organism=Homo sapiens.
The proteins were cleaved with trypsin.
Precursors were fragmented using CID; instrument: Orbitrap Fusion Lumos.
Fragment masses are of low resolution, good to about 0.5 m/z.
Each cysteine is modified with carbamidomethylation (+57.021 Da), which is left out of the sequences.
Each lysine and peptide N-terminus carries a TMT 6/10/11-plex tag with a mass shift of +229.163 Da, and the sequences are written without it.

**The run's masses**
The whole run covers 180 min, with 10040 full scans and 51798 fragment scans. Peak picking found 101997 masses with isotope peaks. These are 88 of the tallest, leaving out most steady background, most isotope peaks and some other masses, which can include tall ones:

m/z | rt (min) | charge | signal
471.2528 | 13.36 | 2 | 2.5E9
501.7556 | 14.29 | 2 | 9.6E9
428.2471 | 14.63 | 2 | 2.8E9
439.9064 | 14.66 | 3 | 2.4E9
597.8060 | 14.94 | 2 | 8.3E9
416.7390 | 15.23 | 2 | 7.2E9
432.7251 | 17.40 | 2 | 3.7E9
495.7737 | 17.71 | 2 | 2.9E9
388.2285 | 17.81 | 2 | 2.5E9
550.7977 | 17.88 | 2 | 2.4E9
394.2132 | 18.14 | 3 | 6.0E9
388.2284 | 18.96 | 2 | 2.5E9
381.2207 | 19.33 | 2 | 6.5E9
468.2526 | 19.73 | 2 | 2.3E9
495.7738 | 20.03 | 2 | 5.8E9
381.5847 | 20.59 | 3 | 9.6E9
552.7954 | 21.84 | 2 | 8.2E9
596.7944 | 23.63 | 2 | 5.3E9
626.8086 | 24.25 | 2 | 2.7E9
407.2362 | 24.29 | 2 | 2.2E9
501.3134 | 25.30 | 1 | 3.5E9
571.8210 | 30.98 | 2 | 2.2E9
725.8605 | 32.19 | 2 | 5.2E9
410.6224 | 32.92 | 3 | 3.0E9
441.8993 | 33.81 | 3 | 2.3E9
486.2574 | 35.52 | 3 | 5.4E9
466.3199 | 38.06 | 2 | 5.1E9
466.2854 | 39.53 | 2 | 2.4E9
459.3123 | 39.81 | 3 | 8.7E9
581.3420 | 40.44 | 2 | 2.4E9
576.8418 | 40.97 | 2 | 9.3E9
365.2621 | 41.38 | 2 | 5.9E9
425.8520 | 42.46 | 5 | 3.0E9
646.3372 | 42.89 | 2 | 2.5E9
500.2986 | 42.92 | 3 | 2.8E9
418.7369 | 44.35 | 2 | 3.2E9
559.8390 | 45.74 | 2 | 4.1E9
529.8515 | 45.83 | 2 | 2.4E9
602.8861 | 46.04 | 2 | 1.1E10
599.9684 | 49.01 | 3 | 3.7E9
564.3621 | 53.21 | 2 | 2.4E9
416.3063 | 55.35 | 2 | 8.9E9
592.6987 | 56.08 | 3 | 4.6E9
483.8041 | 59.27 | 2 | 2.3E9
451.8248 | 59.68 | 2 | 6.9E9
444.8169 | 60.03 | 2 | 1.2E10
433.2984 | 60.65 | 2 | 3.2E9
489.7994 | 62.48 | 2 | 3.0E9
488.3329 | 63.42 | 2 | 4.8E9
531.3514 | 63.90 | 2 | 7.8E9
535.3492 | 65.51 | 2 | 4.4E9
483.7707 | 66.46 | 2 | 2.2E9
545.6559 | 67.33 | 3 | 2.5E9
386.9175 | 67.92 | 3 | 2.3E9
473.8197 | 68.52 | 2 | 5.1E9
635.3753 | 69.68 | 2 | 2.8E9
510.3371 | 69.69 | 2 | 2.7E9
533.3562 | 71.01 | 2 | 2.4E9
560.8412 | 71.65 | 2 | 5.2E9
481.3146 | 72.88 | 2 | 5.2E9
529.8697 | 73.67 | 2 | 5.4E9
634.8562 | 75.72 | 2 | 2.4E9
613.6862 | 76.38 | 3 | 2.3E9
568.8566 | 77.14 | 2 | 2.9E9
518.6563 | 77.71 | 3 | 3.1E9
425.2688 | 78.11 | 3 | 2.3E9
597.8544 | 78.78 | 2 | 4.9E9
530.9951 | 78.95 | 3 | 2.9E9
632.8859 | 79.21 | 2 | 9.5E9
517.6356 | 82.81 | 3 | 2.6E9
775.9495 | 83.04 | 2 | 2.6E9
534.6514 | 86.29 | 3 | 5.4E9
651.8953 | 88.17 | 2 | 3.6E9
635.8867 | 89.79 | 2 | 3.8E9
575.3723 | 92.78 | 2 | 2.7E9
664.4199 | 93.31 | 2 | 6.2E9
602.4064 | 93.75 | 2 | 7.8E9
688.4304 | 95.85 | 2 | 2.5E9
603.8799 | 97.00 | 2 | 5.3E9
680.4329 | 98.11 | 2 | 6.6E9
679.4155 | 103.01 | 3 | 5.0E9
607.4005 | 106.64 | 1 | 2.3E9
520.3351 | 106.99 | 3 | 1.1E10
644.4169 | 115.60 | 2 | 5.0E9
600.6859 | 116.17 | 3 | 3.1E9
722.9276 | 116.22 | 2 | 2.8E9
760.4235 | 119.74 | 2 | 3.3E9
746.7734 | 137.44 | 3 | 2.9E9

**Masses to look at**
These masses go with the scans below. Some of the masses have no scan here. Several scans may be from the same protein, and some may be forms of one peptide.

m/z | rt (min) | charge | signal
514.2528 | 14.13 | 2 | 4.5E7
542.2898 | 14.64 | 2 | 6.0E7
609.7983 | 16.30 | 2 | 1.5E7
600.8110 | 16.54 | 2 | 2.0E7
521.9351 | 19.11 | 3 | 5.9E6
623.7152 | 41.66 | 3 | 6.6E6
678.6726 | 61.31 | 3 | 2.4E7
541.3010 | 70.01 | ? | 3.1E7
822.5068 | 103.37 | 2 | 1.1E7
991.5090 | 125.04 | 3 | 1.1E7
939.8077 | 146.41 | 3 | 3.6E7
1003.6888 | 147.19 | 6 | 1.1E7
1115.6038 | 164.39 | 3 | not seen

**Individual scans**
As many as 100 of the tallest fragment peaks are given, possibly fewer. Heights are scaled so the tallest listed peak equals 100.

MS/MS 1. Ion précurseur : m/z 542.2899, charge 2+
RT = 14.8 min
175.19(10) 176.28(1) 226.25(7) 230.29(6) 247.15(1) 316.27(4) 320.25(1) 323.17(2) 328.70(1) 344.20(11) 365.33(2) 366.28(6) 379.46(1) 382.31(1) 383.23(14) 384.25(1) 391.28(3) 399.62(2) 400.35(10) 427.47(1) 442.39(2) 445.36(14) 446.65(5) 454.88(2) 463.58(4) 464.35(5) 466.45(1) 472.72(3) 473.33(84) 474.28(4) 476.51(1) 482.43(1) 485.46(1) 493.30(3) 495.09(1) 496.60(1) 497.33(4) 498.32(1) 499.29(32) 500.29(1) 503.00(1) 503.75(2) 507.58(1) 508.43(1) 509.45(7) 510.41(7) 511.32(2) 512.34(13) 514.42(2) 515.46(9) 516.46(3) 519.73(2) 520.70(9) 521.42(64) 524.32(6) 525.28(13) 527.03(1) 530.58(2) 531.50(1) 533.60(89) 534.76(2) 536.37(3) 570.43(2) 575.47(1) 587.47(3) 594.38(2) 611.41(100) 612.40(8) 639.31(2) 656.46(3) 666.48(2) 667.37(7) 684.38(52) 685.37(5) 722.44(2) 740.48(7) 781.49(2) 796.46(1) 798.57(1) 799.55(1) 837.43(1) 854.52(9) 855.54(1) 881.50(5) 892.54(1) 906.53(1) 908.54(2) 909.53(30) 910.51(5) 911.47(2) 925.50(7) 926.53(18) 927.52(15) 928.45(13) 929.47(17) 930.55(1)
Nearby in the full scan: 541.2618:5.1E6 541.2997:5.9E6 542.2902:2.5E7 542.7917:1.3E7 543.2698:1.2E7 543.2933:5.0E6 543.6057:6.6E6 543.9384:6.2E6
Ions assigned: 175.19 = y1, 400.35 = y3, 611.41 = y5, 740.48 = y6, 344.20 = b1, 473.33 = b2, 570.43 = b3, 684.38 = b4, 909.53 = b6, 383.23 = y3-17, 497.33 = y4-17, 722.44 = y6-18, 666.48 = b4-18, 667.37 = b4-17, 316.27 = a1, 445.36 = a2, 656.46 = a4, 881.50 = a6, 533.60 = prec-18^2, 384.25 = y3-17 13C, 474.28 = b2 13C, 498.32 = y4-17 13C, 612.40 = y5 13C, 685.37 = b4 13C, 910.51 = b6 13C
Proposed peptide: NEPNPQR
Est. probability: 0.95
Other possibilities: -
From: Beta-1,4-galactosyltransferase 1 (B4GALT1, P15291) (or a close relative)

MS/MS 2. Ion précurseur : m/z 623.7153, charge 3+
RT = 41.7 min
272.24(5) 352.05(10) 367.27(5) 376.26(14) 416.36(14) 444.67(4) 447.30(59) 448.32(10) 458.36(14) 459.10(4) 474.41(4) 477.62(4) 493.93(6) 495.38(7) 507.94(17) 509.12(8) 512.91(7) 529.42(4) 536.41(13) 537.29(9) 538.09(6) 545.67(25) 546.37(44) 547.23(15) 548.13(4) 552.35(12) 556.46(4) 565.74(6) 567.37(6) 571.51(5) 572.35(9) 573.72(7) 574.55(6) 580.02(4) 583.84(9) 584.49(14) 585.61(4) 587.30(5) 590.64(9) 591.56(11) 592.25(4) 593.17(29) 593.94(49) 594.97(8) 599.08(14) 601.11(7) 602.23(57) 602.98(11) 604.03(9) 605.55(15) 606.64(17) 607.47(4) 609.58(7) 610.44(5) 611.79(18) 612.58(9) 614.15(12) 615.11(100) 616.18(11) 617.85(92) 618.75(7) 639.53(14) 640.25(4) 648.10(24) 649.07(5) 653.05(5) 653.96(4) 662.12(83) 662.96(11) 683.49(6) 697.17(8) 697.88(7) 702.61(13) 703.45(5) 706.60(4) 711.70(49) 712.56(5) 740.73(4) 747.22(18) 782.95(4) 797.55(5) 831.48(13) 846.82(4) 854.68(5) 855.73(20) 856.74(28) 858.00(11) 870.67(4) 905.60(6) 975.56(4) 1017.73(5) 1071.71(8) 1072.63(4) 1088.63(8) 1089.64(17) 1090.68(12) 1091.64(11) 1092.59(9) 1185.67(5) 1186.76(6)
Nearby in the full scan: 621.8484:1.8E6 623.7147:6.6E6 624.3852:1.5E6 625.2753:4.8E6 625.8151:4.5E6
Ions assigned: 376.26 = y1, 447.30 = y2, 546.37 = y3, 683.49 = y4, 797.55 = y5, 512.91 = y8^2, 583.84 = y10^2, 587.30 = b1, 352.05 = b2^2, 458.36 = b5^2, 507.94 = b6^2, 1071.71 = b7, 536.41 = b7^2, 1185.67 = b8, 662.12 = b9^2, 711.70 = b10^2, 747.22 = b11^2, 702.61 = b2 or b10-18^2, 448.32 = y2 13C, 547.23 = y3 13C, 1072.63 = b7 13C
Proposed peptide: KDAAAVGNHVAK with an M+1 precursor
Est. probability: 0.99
Other possibilities: -
From: NEDD8-activating enzyme E1 regulatory subunit (NAE1, Q13564)

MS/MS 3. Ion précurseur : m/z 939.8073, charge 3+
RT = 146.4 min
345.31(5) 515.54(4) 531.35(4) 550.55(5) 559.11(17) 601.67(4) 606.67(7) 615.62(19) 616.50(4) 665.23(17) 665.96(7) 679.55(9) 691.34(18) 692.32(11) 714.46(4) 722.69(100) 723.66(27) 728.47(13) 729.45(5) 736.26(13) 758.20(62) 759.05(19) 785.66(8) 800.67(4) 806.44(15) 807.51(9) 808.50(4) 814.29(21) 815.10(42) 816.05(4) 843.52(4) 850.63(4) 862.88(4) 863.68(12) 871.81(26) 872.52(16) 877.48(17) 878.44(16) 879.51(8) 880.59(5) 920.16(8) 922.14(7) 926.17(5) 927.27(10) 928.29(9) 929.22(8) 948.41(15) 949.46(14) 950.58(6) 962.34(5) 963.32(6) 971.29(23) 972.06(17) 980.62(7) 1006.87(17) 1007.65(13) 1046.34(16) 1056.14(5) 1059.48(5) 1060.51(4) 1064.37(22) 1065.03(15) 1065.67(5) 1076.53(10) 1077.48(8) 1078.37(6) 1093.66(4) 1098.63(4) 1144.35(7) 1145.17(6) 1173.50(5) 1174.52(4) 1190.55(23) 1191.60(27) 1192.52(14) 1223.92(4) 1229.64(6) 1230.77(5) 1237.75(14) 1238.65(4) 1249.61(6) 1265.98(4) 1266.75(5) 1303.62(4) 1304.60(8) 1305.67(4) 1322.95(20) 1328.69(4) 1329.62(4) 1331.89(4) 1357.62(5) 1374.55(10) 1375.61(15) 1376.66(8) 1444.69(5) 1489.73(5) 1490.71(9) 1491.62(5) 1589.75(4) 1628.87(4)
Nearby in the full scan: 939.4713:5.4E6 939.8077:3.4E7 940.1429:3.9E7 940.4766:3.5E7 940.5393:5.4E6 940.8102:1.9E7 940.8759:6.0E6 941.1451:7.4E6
Ions assigned: 345.31 = y3, 531.35 = y4, 691.34 = y5, 806.44 = y6, 877.48 = y7, 948.41 = y8, 1076.53 = y9, 1190.55 = y10, 1303.62 = y11, 1374.55 = y12, 1489.73 = y13, 559.11 = b8^2, 1229.64 = b9, 615.62 = b9^2, 1328.69 = b10, 722.69 = b11^2, 758.20 = b12^2, 871.81 = b14^2, 971.29 = b16^2, 1006.87 = b17^2, 1064.37 = b18^2, 1059.48 = y9-17, 1173.50 = y10-17, 1357.62 = y12-17, 1098.63 = b8-18, 807.51 = y6 13C, 1060.51 = y9-17 13C, 1174.52 = y10-17 13C, 1230.77 = b9 13C, 1329.62 = b10 13C
Proposed peptide: ERESLNASIVDAINQAADCWGIR
Est. probability: 0.99
Other possibilities: -
From: Stomatin-like protein 2, mitochondrial (STOML2, Q9UJZ1)

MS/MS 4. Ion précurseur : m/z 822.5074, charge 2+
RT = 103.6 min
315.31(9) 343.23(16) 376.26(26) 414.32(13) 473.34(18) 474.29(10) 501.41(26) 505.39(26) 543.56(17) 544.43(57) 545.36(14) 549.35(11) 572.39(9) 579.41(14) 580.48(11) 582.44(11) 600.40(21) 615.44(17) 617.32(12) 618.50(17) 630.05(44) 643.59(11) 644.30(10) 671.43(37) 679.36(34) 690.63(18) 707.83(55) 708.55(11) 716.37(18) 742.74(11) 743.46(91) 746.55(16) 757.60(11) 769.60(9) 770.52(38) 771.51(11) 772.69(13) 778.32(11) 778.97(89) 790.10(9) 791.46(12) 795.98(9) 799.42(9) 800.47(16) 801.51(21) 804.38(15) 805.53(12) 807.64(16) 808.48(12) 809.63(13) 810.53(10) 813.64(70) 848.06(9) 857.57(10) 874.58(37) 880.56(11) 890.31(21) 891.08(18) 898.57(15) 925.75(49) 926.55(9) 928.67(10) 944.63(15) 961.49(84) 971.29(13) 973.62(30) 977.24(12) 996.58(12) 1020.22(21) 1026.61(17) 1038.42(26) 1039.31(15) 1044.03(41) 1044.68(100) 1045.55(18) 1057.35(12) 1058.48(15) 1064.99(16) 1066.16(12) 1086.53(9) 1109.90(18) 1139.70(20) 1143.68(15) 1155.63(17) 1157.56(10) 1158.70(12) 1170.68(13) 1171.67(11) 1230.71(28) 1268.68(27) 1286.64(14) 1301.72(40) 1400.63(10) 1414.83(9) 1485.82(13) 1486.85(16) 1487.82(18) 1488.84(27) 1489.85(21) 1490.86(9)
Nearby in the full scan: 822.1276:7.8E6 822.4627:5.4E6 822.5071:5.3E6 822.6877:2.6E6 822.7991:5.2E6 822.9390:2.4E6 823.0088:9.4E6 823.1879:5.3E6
Ions assigned: 376.26 = y1, 505.39 = y2, 618.50 = y3, 746.55 = y4, 874.58 = y5, 973.62 = y6, 1044.68 = y7, 1143.68 = y8, 1230.71 = y9, 1301.72 = y10, 343.23 = b1, 414.32 = b2, 501.41 = b3, 600.40 = b4, 671.43 = b5, 770.52 = b6, 898.57 = b7, 1026.61 = b8, 1139.70 = b9, 1268.68 = b10, 582.44 = b4-18, 880.56 = b7-18, 315.31 = a1, 473.34 = a3, 572.39 = a4 or y8^2, 813.64 = prec-18^2, 771.51 = b6 13C, 1045.55 = y7 13C
Proposed peptide: IASVAVQQIEK
Est. probability: 0.99
Other possibilities: -
From: FAST kinase domain-containing protein 1, mitochondrial (FASTKD1, Q53R41)

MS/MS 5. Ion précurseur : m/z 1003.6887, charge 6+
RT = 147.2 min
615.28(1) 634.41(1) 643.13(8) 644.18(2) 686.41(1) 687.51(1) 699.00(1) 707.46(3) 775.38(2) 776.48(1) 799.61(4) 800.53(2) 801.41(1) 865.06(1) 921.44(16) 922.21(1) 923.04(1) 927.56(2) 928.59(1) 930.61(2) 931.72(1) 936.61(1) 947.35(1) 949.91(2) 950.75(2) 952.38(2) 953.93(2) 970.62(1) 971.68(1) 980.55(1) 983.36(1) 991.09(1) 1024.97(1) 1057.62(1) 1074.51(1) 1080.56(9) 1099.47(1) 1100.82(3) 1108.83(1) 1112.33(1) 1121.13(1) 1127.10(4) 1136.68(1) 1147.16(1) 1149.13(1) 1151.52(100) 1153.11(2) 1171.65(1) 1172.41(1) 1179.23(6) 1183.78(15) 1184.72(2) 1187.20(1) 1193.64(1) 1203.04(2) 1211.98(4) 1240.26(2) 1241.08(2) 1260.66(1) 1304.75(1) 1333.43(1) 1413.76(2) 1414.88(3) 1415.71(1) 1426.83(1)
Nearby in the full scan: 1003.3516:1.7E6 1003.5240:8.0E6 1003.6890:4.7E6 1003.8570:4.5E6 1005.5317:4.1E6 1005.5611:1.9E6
Ions assigned: none made
Proposed peptide: no peptide assigned

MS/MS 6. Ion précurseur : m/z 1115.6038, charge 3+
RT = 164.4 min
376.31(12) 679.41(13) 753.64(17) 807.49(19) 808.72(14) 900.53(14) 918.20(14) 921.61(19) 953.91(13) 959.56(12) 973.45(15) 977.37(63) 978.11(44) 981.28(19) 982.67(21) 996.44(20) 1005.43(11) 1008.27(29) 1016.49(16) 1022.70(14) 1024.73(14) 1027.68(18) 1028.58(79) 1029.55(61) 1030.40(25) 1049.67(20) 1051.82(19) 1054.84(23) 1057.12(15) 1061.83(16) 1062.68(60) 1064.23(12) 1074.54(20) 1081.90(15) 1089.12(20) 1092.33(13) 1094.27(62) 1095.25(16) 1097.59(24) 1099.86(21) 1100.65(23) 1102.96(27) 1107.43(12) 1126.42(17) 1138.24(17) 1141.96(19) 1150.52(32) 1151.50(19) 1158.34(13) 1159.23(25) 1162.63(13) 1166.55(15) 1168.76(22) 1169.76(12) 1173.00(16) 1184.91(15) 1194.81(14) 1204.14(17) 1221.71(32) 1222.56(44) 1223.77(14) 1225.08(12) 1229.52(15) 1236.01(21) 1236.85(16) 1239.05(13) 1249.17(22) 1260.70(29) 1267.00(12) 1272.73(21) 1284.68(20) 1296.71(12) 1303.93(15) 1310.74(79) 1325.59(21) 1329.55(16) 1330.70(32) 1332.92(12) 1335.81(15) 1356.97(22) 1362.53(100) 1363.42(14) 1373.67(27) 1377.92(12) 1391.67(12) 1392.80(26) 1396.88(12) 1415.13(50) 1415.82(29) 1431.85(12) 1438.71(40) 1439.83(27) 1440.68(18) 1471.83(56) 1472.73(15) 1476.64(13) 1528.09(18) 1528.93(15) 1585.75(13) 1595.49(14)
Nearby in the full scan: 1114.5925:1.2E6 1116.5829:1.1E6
Ions assigned: 679.41 = y5, 921.61 = y7, 1022.70 = y8, 1222.56 = y10, 1335.81 = y11, 1392.80 = y12, 953.91 = y17^2, 1159.23 = y21^2, 1296.71 = y23^2, 753.64 = b5, 900.53 = b6, 1028.58 = b7, 1325.59 = b10, 1438.71 = b11, 977.37 = b16^2, 1415.13 = b24^2, 1471.83 = b25^2, 1585.75 = b27^2, 1005.43 = b17^2 or y8-17, 1097.59 = b19^2 or a8, 1029.55 = b7 13C, 1439.83 = b11 13C
Proposed peptide: APEIIFQPSLIGEEQAGIAETLQ[Deamidated]YILDR
Est. probability: 0.70
Other possibilities: APEIIFQPSLIGEEQAGIAETLQYILDR with an M+1 precursor (0.15)
Either deamidation, or the instrument picked a heavier isotope.
From: Actin-related protein 5 (ACTR5, Q9H9F9)

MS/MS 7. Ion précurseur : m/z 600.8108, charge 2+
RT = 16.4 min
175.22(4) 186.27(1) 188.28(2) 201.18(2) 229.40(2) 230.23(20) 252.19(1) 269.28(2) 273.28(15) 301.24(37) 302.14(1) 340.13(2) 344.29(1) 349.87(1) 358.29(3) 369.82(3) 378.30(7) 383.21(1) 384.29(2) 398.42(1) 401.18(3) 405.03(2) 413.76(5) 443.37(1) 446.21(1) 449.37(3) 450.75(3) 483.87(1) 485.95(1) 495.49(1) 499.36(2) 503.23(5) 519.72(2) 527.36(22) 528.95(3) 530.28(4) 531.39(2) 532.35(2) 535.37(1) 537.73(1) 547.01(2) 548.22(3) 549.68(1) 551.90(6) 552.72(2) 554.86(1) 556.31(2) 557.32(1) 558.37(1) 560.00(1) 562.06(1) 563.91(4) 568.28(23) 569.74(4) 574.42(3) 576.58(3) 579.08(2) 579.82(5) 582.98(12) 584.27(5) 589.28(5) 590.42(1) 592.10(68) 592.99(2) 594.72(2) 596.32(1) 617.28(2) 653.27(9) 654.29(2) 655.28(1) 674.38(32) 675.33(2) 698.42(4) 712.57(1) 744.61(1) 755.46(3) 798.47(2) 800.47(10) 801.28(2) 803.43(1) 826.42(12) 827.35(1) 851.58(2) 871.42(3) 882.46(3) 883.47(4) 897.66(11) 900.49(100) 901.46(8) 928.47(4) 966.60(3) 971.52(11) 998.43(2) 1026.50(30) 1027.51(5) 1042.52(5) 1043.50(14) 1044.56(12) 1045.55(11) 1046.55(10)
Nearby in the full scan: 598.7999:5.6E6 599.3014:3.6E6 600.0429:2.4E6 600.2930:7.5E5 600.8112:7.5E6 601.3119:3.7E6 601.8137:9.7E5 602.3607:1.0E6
Ions assigned: 175.22 = y1, 503.23 = y5, 674.38 = y7, 900.49 = y9, 450.75 = y9^2, 301.24 = b1, 527.36 = b3, 584.27 = b4, 698.42 = b5, 755.46 = b6, 826.42 = b7, 897.66 = b8, 1026.50 = b9, 358.29 = y3-17, 882.46 = y9-18, 883.47 = y9-17, 273.28 = a1, 592.10 = prec-18^2, 675.33 = y7 13C, 827.35 = b7 13C, 901.46 = y9 13C, 1027.51 = b9 13C
Proposed peptide: APEGNGAAER
Est. probability: 0.99
Other possibilities: -
From: 2-oxoglutarate and iron-dependent oxygenase domain-containing protein 3 (OGFOD3, Q6PK18)

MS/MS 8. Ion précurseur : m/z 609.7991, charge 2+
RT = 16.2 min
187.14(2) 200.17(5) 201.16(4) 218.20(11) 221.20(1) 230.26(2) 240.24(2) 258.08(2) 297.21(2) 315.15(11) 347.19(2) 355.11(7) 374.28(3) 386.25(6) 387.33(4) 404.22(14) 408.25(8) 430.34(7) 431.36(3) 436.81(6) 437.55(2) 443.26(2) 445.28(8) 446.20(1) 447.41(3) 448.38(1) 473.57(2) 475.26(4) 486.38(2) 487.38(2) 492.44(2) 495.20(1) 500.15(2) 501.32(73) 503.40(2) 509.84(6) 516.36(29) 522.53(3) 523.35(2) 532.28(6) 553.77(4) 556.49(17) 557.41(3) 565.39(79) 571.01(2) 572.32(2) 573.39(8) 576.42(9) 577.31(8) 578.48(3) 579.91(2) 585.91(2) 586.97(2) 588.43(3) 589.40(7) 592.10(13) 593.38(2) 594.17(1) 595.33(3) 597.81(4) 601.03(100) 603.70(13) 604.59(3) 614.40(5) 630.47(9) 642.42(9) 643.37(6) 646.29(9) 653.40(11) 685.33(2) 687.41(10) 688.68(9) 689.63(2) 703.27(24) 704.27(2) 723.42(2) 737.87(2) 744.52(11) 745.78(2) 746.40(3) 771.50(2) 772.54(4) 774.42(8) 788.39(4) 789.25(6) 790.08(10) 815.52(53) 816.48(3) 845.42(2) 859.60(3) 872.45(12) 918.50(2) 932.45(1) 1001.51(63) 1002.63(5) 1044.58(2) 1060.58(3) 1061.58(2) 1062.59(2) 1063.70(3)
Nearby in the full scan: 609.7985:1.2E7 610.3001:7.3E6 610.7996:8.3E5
Ions assigned: 218.20 = y2, 347.19 = y3, 404.22 = y4, 475.26 = y5, 532.28 = y6, 589.40 = y7, 646.29 = y8, 703.27 = y9, 774.42 = y10, 845.42 = y11, 374.28 = b2, 445.28 = b3, 516.36 = b4, 573.39 = b5, 630.47 = b6, 687.41 = b7, 744.52 = b8, 815.52 = b9, 872.45 = b10, 1001.51 = b11, 200.17 = y2-18, 386.25 = y4-18, 601.03 = prec-18^2, 446.20 = b3 13C, 704.27 = y9 13C, 816.48 = b9 13C, 1002.63 = b11 13C
Proposed peptide: GSAAGGGGAGEQA
Est. probability: 0.99
Other possibilities: -
From: Actin-related protein 5 (ACTR5, Q9H9F9)

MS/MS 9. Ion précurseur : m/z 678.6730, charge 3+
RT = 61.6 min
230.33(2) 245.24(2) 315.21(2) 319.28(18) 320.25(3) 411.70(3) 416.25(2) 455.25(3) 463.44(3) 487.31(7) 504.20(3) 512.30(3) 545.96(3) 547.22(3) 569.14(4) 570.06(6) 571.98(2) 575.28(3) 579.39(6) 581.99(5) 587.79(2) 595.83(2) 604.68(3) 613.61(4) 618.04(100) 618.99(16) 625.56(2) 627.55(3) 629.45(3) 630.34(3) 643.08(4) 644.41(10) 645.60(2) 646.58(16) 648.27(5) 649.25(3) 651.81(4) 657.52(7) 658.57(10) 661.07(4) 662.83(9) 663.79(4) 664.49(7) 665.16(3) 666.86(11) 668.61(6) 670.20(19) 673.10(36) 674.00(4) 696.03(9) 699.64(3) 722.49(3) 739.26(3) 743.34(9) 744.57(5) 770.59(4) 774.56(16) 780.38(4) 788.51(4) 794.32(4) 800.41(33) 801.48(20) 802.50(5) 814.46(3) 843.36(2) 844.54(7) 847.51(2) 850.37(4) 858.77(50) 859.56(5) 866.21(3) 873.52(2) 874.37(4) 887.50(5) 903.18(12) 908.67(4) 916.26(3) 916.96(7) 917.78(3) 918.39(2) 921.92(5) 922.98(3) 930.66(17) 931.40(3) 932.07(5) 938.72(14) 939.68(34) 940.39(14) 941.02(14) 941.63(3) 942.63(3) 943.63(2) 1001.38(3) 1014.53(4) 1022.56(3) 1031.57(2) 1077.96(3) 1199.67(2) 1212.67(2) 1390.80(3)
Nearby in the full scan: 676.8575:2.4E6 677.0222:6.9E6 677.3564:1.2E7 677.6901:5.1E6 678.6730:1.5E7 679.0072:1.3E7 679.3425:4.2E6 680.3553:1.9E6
Ions assigned: 319.28 = y3, 547.22 = y5, 644.41 = y6, 800.41 = y8, 774.56 = y16^2, 487.31 = b3, 629.45 = b5, 618.04 = b11^2, 1390.80 = b13, 696.03 = b13^2, 858.77 = b16^2, 930.66 = b18^2, 646.58 = y13^2 or b12^2, 743.34 = y7 or b6, 673.10 = prec-18^3, 645.60 = y6 13C, 801.48 = y8 13C
Proposed peptide: GAEAANVTGPDGVPVEGSR and a sodium ion in place of a proton (+21.982 Da), position not fixed by the fragments
Est. probability: 0.90
Other possibilities: -
From: Y-box-binding protein 3 (YBX3, P16989)

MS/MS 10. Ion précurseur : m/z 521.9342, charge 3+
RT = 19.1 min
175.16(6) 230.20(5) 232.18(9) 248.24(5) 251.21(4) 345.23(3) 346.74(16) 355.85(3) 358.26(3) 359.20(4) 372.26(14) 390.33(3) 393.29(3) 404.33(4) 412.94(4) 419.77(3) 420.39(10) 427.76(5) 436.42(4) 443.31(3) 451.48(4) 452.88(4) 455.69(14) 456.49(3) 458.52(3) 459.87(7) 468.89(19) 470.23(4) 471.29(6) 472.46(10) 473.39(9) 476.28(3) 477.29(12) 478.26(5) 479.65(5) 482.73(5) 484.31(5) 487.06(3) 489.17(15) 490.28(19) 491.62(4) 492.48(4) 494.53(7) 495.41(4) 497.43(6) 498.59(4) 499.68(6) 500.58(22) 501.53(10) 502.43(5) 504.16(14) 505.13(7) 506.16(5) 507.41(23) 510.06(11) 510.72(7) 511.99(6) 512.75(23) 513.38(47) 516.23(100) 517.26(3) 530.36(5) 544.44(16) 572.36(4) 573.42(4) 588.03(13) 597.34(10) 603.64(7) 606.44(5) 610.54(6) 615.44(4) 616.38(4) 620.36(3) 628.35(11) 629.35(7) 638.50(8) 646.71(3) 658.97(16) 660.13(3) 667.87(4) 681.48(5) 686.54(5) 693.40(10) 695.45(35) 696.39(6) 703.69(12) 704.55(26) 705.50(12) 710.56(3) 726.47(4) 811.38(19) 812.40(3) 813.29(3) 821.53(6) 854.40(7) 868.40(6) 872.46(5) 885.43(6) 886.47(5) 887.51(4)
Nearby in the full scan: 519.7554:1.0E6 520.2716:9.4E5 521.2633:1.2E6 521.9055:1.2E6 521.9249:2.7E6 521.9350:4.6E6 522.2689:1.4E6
Ions assigned: 175.16 = y1, 390.33 = y3, 477.29 = y4, 693.40 = y6, 345.23 = b1, 544.44 = b7^2, 588.03 = b8^2, 638.50 = b9^2, 695.45 = b10^2, 597.34 = b3-17, 372.26 = b4^2 or y3-18, 516.23 = prec-18^3, 478.26 = y4 13C
Proposed peptide: DRLEQSESTNR
Est. probability: 0.99
Other possibilities: -
From: Outer dense fiber protein 2 (ODF2, Q5BJF6)

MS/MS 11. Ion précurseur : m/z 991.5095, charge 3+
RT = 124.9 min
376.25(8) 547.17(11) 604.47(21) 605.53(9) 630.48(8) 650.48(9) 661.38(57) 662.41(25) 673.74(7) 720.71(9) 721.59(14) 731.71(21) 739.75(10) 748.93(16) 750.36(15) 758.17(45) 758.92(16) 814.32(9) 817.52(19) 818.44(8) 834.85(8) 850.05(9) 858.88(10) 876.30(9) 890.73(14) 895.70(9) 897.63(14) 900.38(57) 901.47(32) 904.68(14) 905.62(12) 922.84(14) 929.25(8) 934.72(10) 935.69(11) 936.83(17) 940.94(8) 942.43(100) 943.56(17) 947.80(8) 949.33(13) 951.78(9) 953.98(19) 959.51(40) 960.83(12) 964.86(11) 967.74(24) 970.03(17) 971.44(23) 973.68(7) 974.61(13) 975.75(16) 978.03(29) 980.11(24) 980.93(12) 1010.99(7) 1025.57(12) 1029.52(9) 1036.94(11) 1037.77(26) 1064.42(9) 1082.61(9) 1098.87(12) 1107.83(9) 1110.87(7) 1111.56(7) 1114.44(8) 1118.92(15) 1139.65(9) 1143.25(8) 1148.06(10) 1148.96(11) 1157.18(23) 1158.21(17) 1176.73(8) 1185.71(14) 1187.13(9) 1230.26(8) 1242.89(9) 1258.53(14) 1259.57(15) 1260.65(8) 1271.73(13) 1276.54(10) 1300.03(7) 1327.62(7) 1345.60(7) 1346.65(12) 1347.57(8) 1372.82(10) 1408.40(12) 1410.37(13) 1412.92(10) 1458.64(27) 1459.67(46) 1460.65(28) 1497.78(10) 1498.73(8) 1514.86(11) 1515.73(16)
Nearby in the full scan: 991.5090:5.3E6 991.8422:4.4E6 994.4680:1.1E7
Ions assigned: 376.25 = y1, 547.17 = y4, 604.47 = y5, 661.38 = y6, 817.52 = y8, 904.68 = y9, 1346.65 = y14, 1514.86 = y16, 758.17 = y16^2, 1118.92 = y22^2, 650.48 = b4, 900.38 = b6, 1111.56 = b8, 1258.53 = b9, 1345.60 = b10, 1458.64 = b11, 973.68 = y10-18, 1327.62 = b10-18, 814.32 = y17^2 or b13^2, 605.53 = y5 13C, 662.41 = y6 13C, 818.44 = y8 13C, 901.47 = b6 13C, 1347.57 = y14 13C
Proposed peptide: ESGFSYPNFSLPAANGLSSGVGGGGGK
Est. probability: 0.99
Other possibilities: -
From: Nuclear pore complex protein Nup153 (NUP153, P49790)

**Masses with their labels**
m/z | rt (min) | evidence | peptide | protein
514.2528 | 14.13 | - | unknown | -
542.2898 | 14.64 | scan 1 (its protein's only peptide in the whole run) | NEPNPQR | B4GALT1 (or a close relative) (rests on one peptide)
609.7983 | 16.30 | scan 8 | GSAAGGGGAGEQA | ACTR5
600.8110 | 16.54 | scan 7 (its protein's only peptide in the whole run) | APEGNGAAER | OGFOD3 (rests on one peptide)
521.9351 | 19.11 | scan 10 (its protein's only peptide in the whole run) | DRLEQSESTNR | ODF2 (rests on one peptide)
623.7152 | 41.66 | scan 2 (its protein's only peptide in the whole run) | KDAAAVGNHVAK with an M+1 precursor | NAE1 (rests on one peptide)
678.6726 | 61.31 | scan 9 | GAEAANVTGPDGVPVEGSR with a sodium ion in place of a proton (+21.982 Da) (unlocalised) | YBX3
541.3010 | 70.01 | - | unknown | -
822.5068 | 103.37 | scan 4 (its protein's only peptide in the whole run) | IASVAVQQIEK | FASTKD1 (rests on one peptide)
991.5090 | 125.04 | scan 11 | ESGFSYPNFSLPAANGLSSGVGGGGGK | NUP153
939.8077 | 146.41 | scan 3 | ERESLNASIVDAINQAADCWGIR | STOML2
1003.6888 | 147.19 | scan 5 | unknown | -
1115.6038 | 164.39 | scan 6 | APEIIFQPSLIGEEQAGIAETLQ[Deamidated]YILDR (uncertain) | ACTR5

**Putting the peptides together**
- Scans 6 and 8: 2 peptides of Actin-related protein 5 (ACTR5, Q9H9F9). These scans cover residues 451-478 and 595-607 of its 607 residues.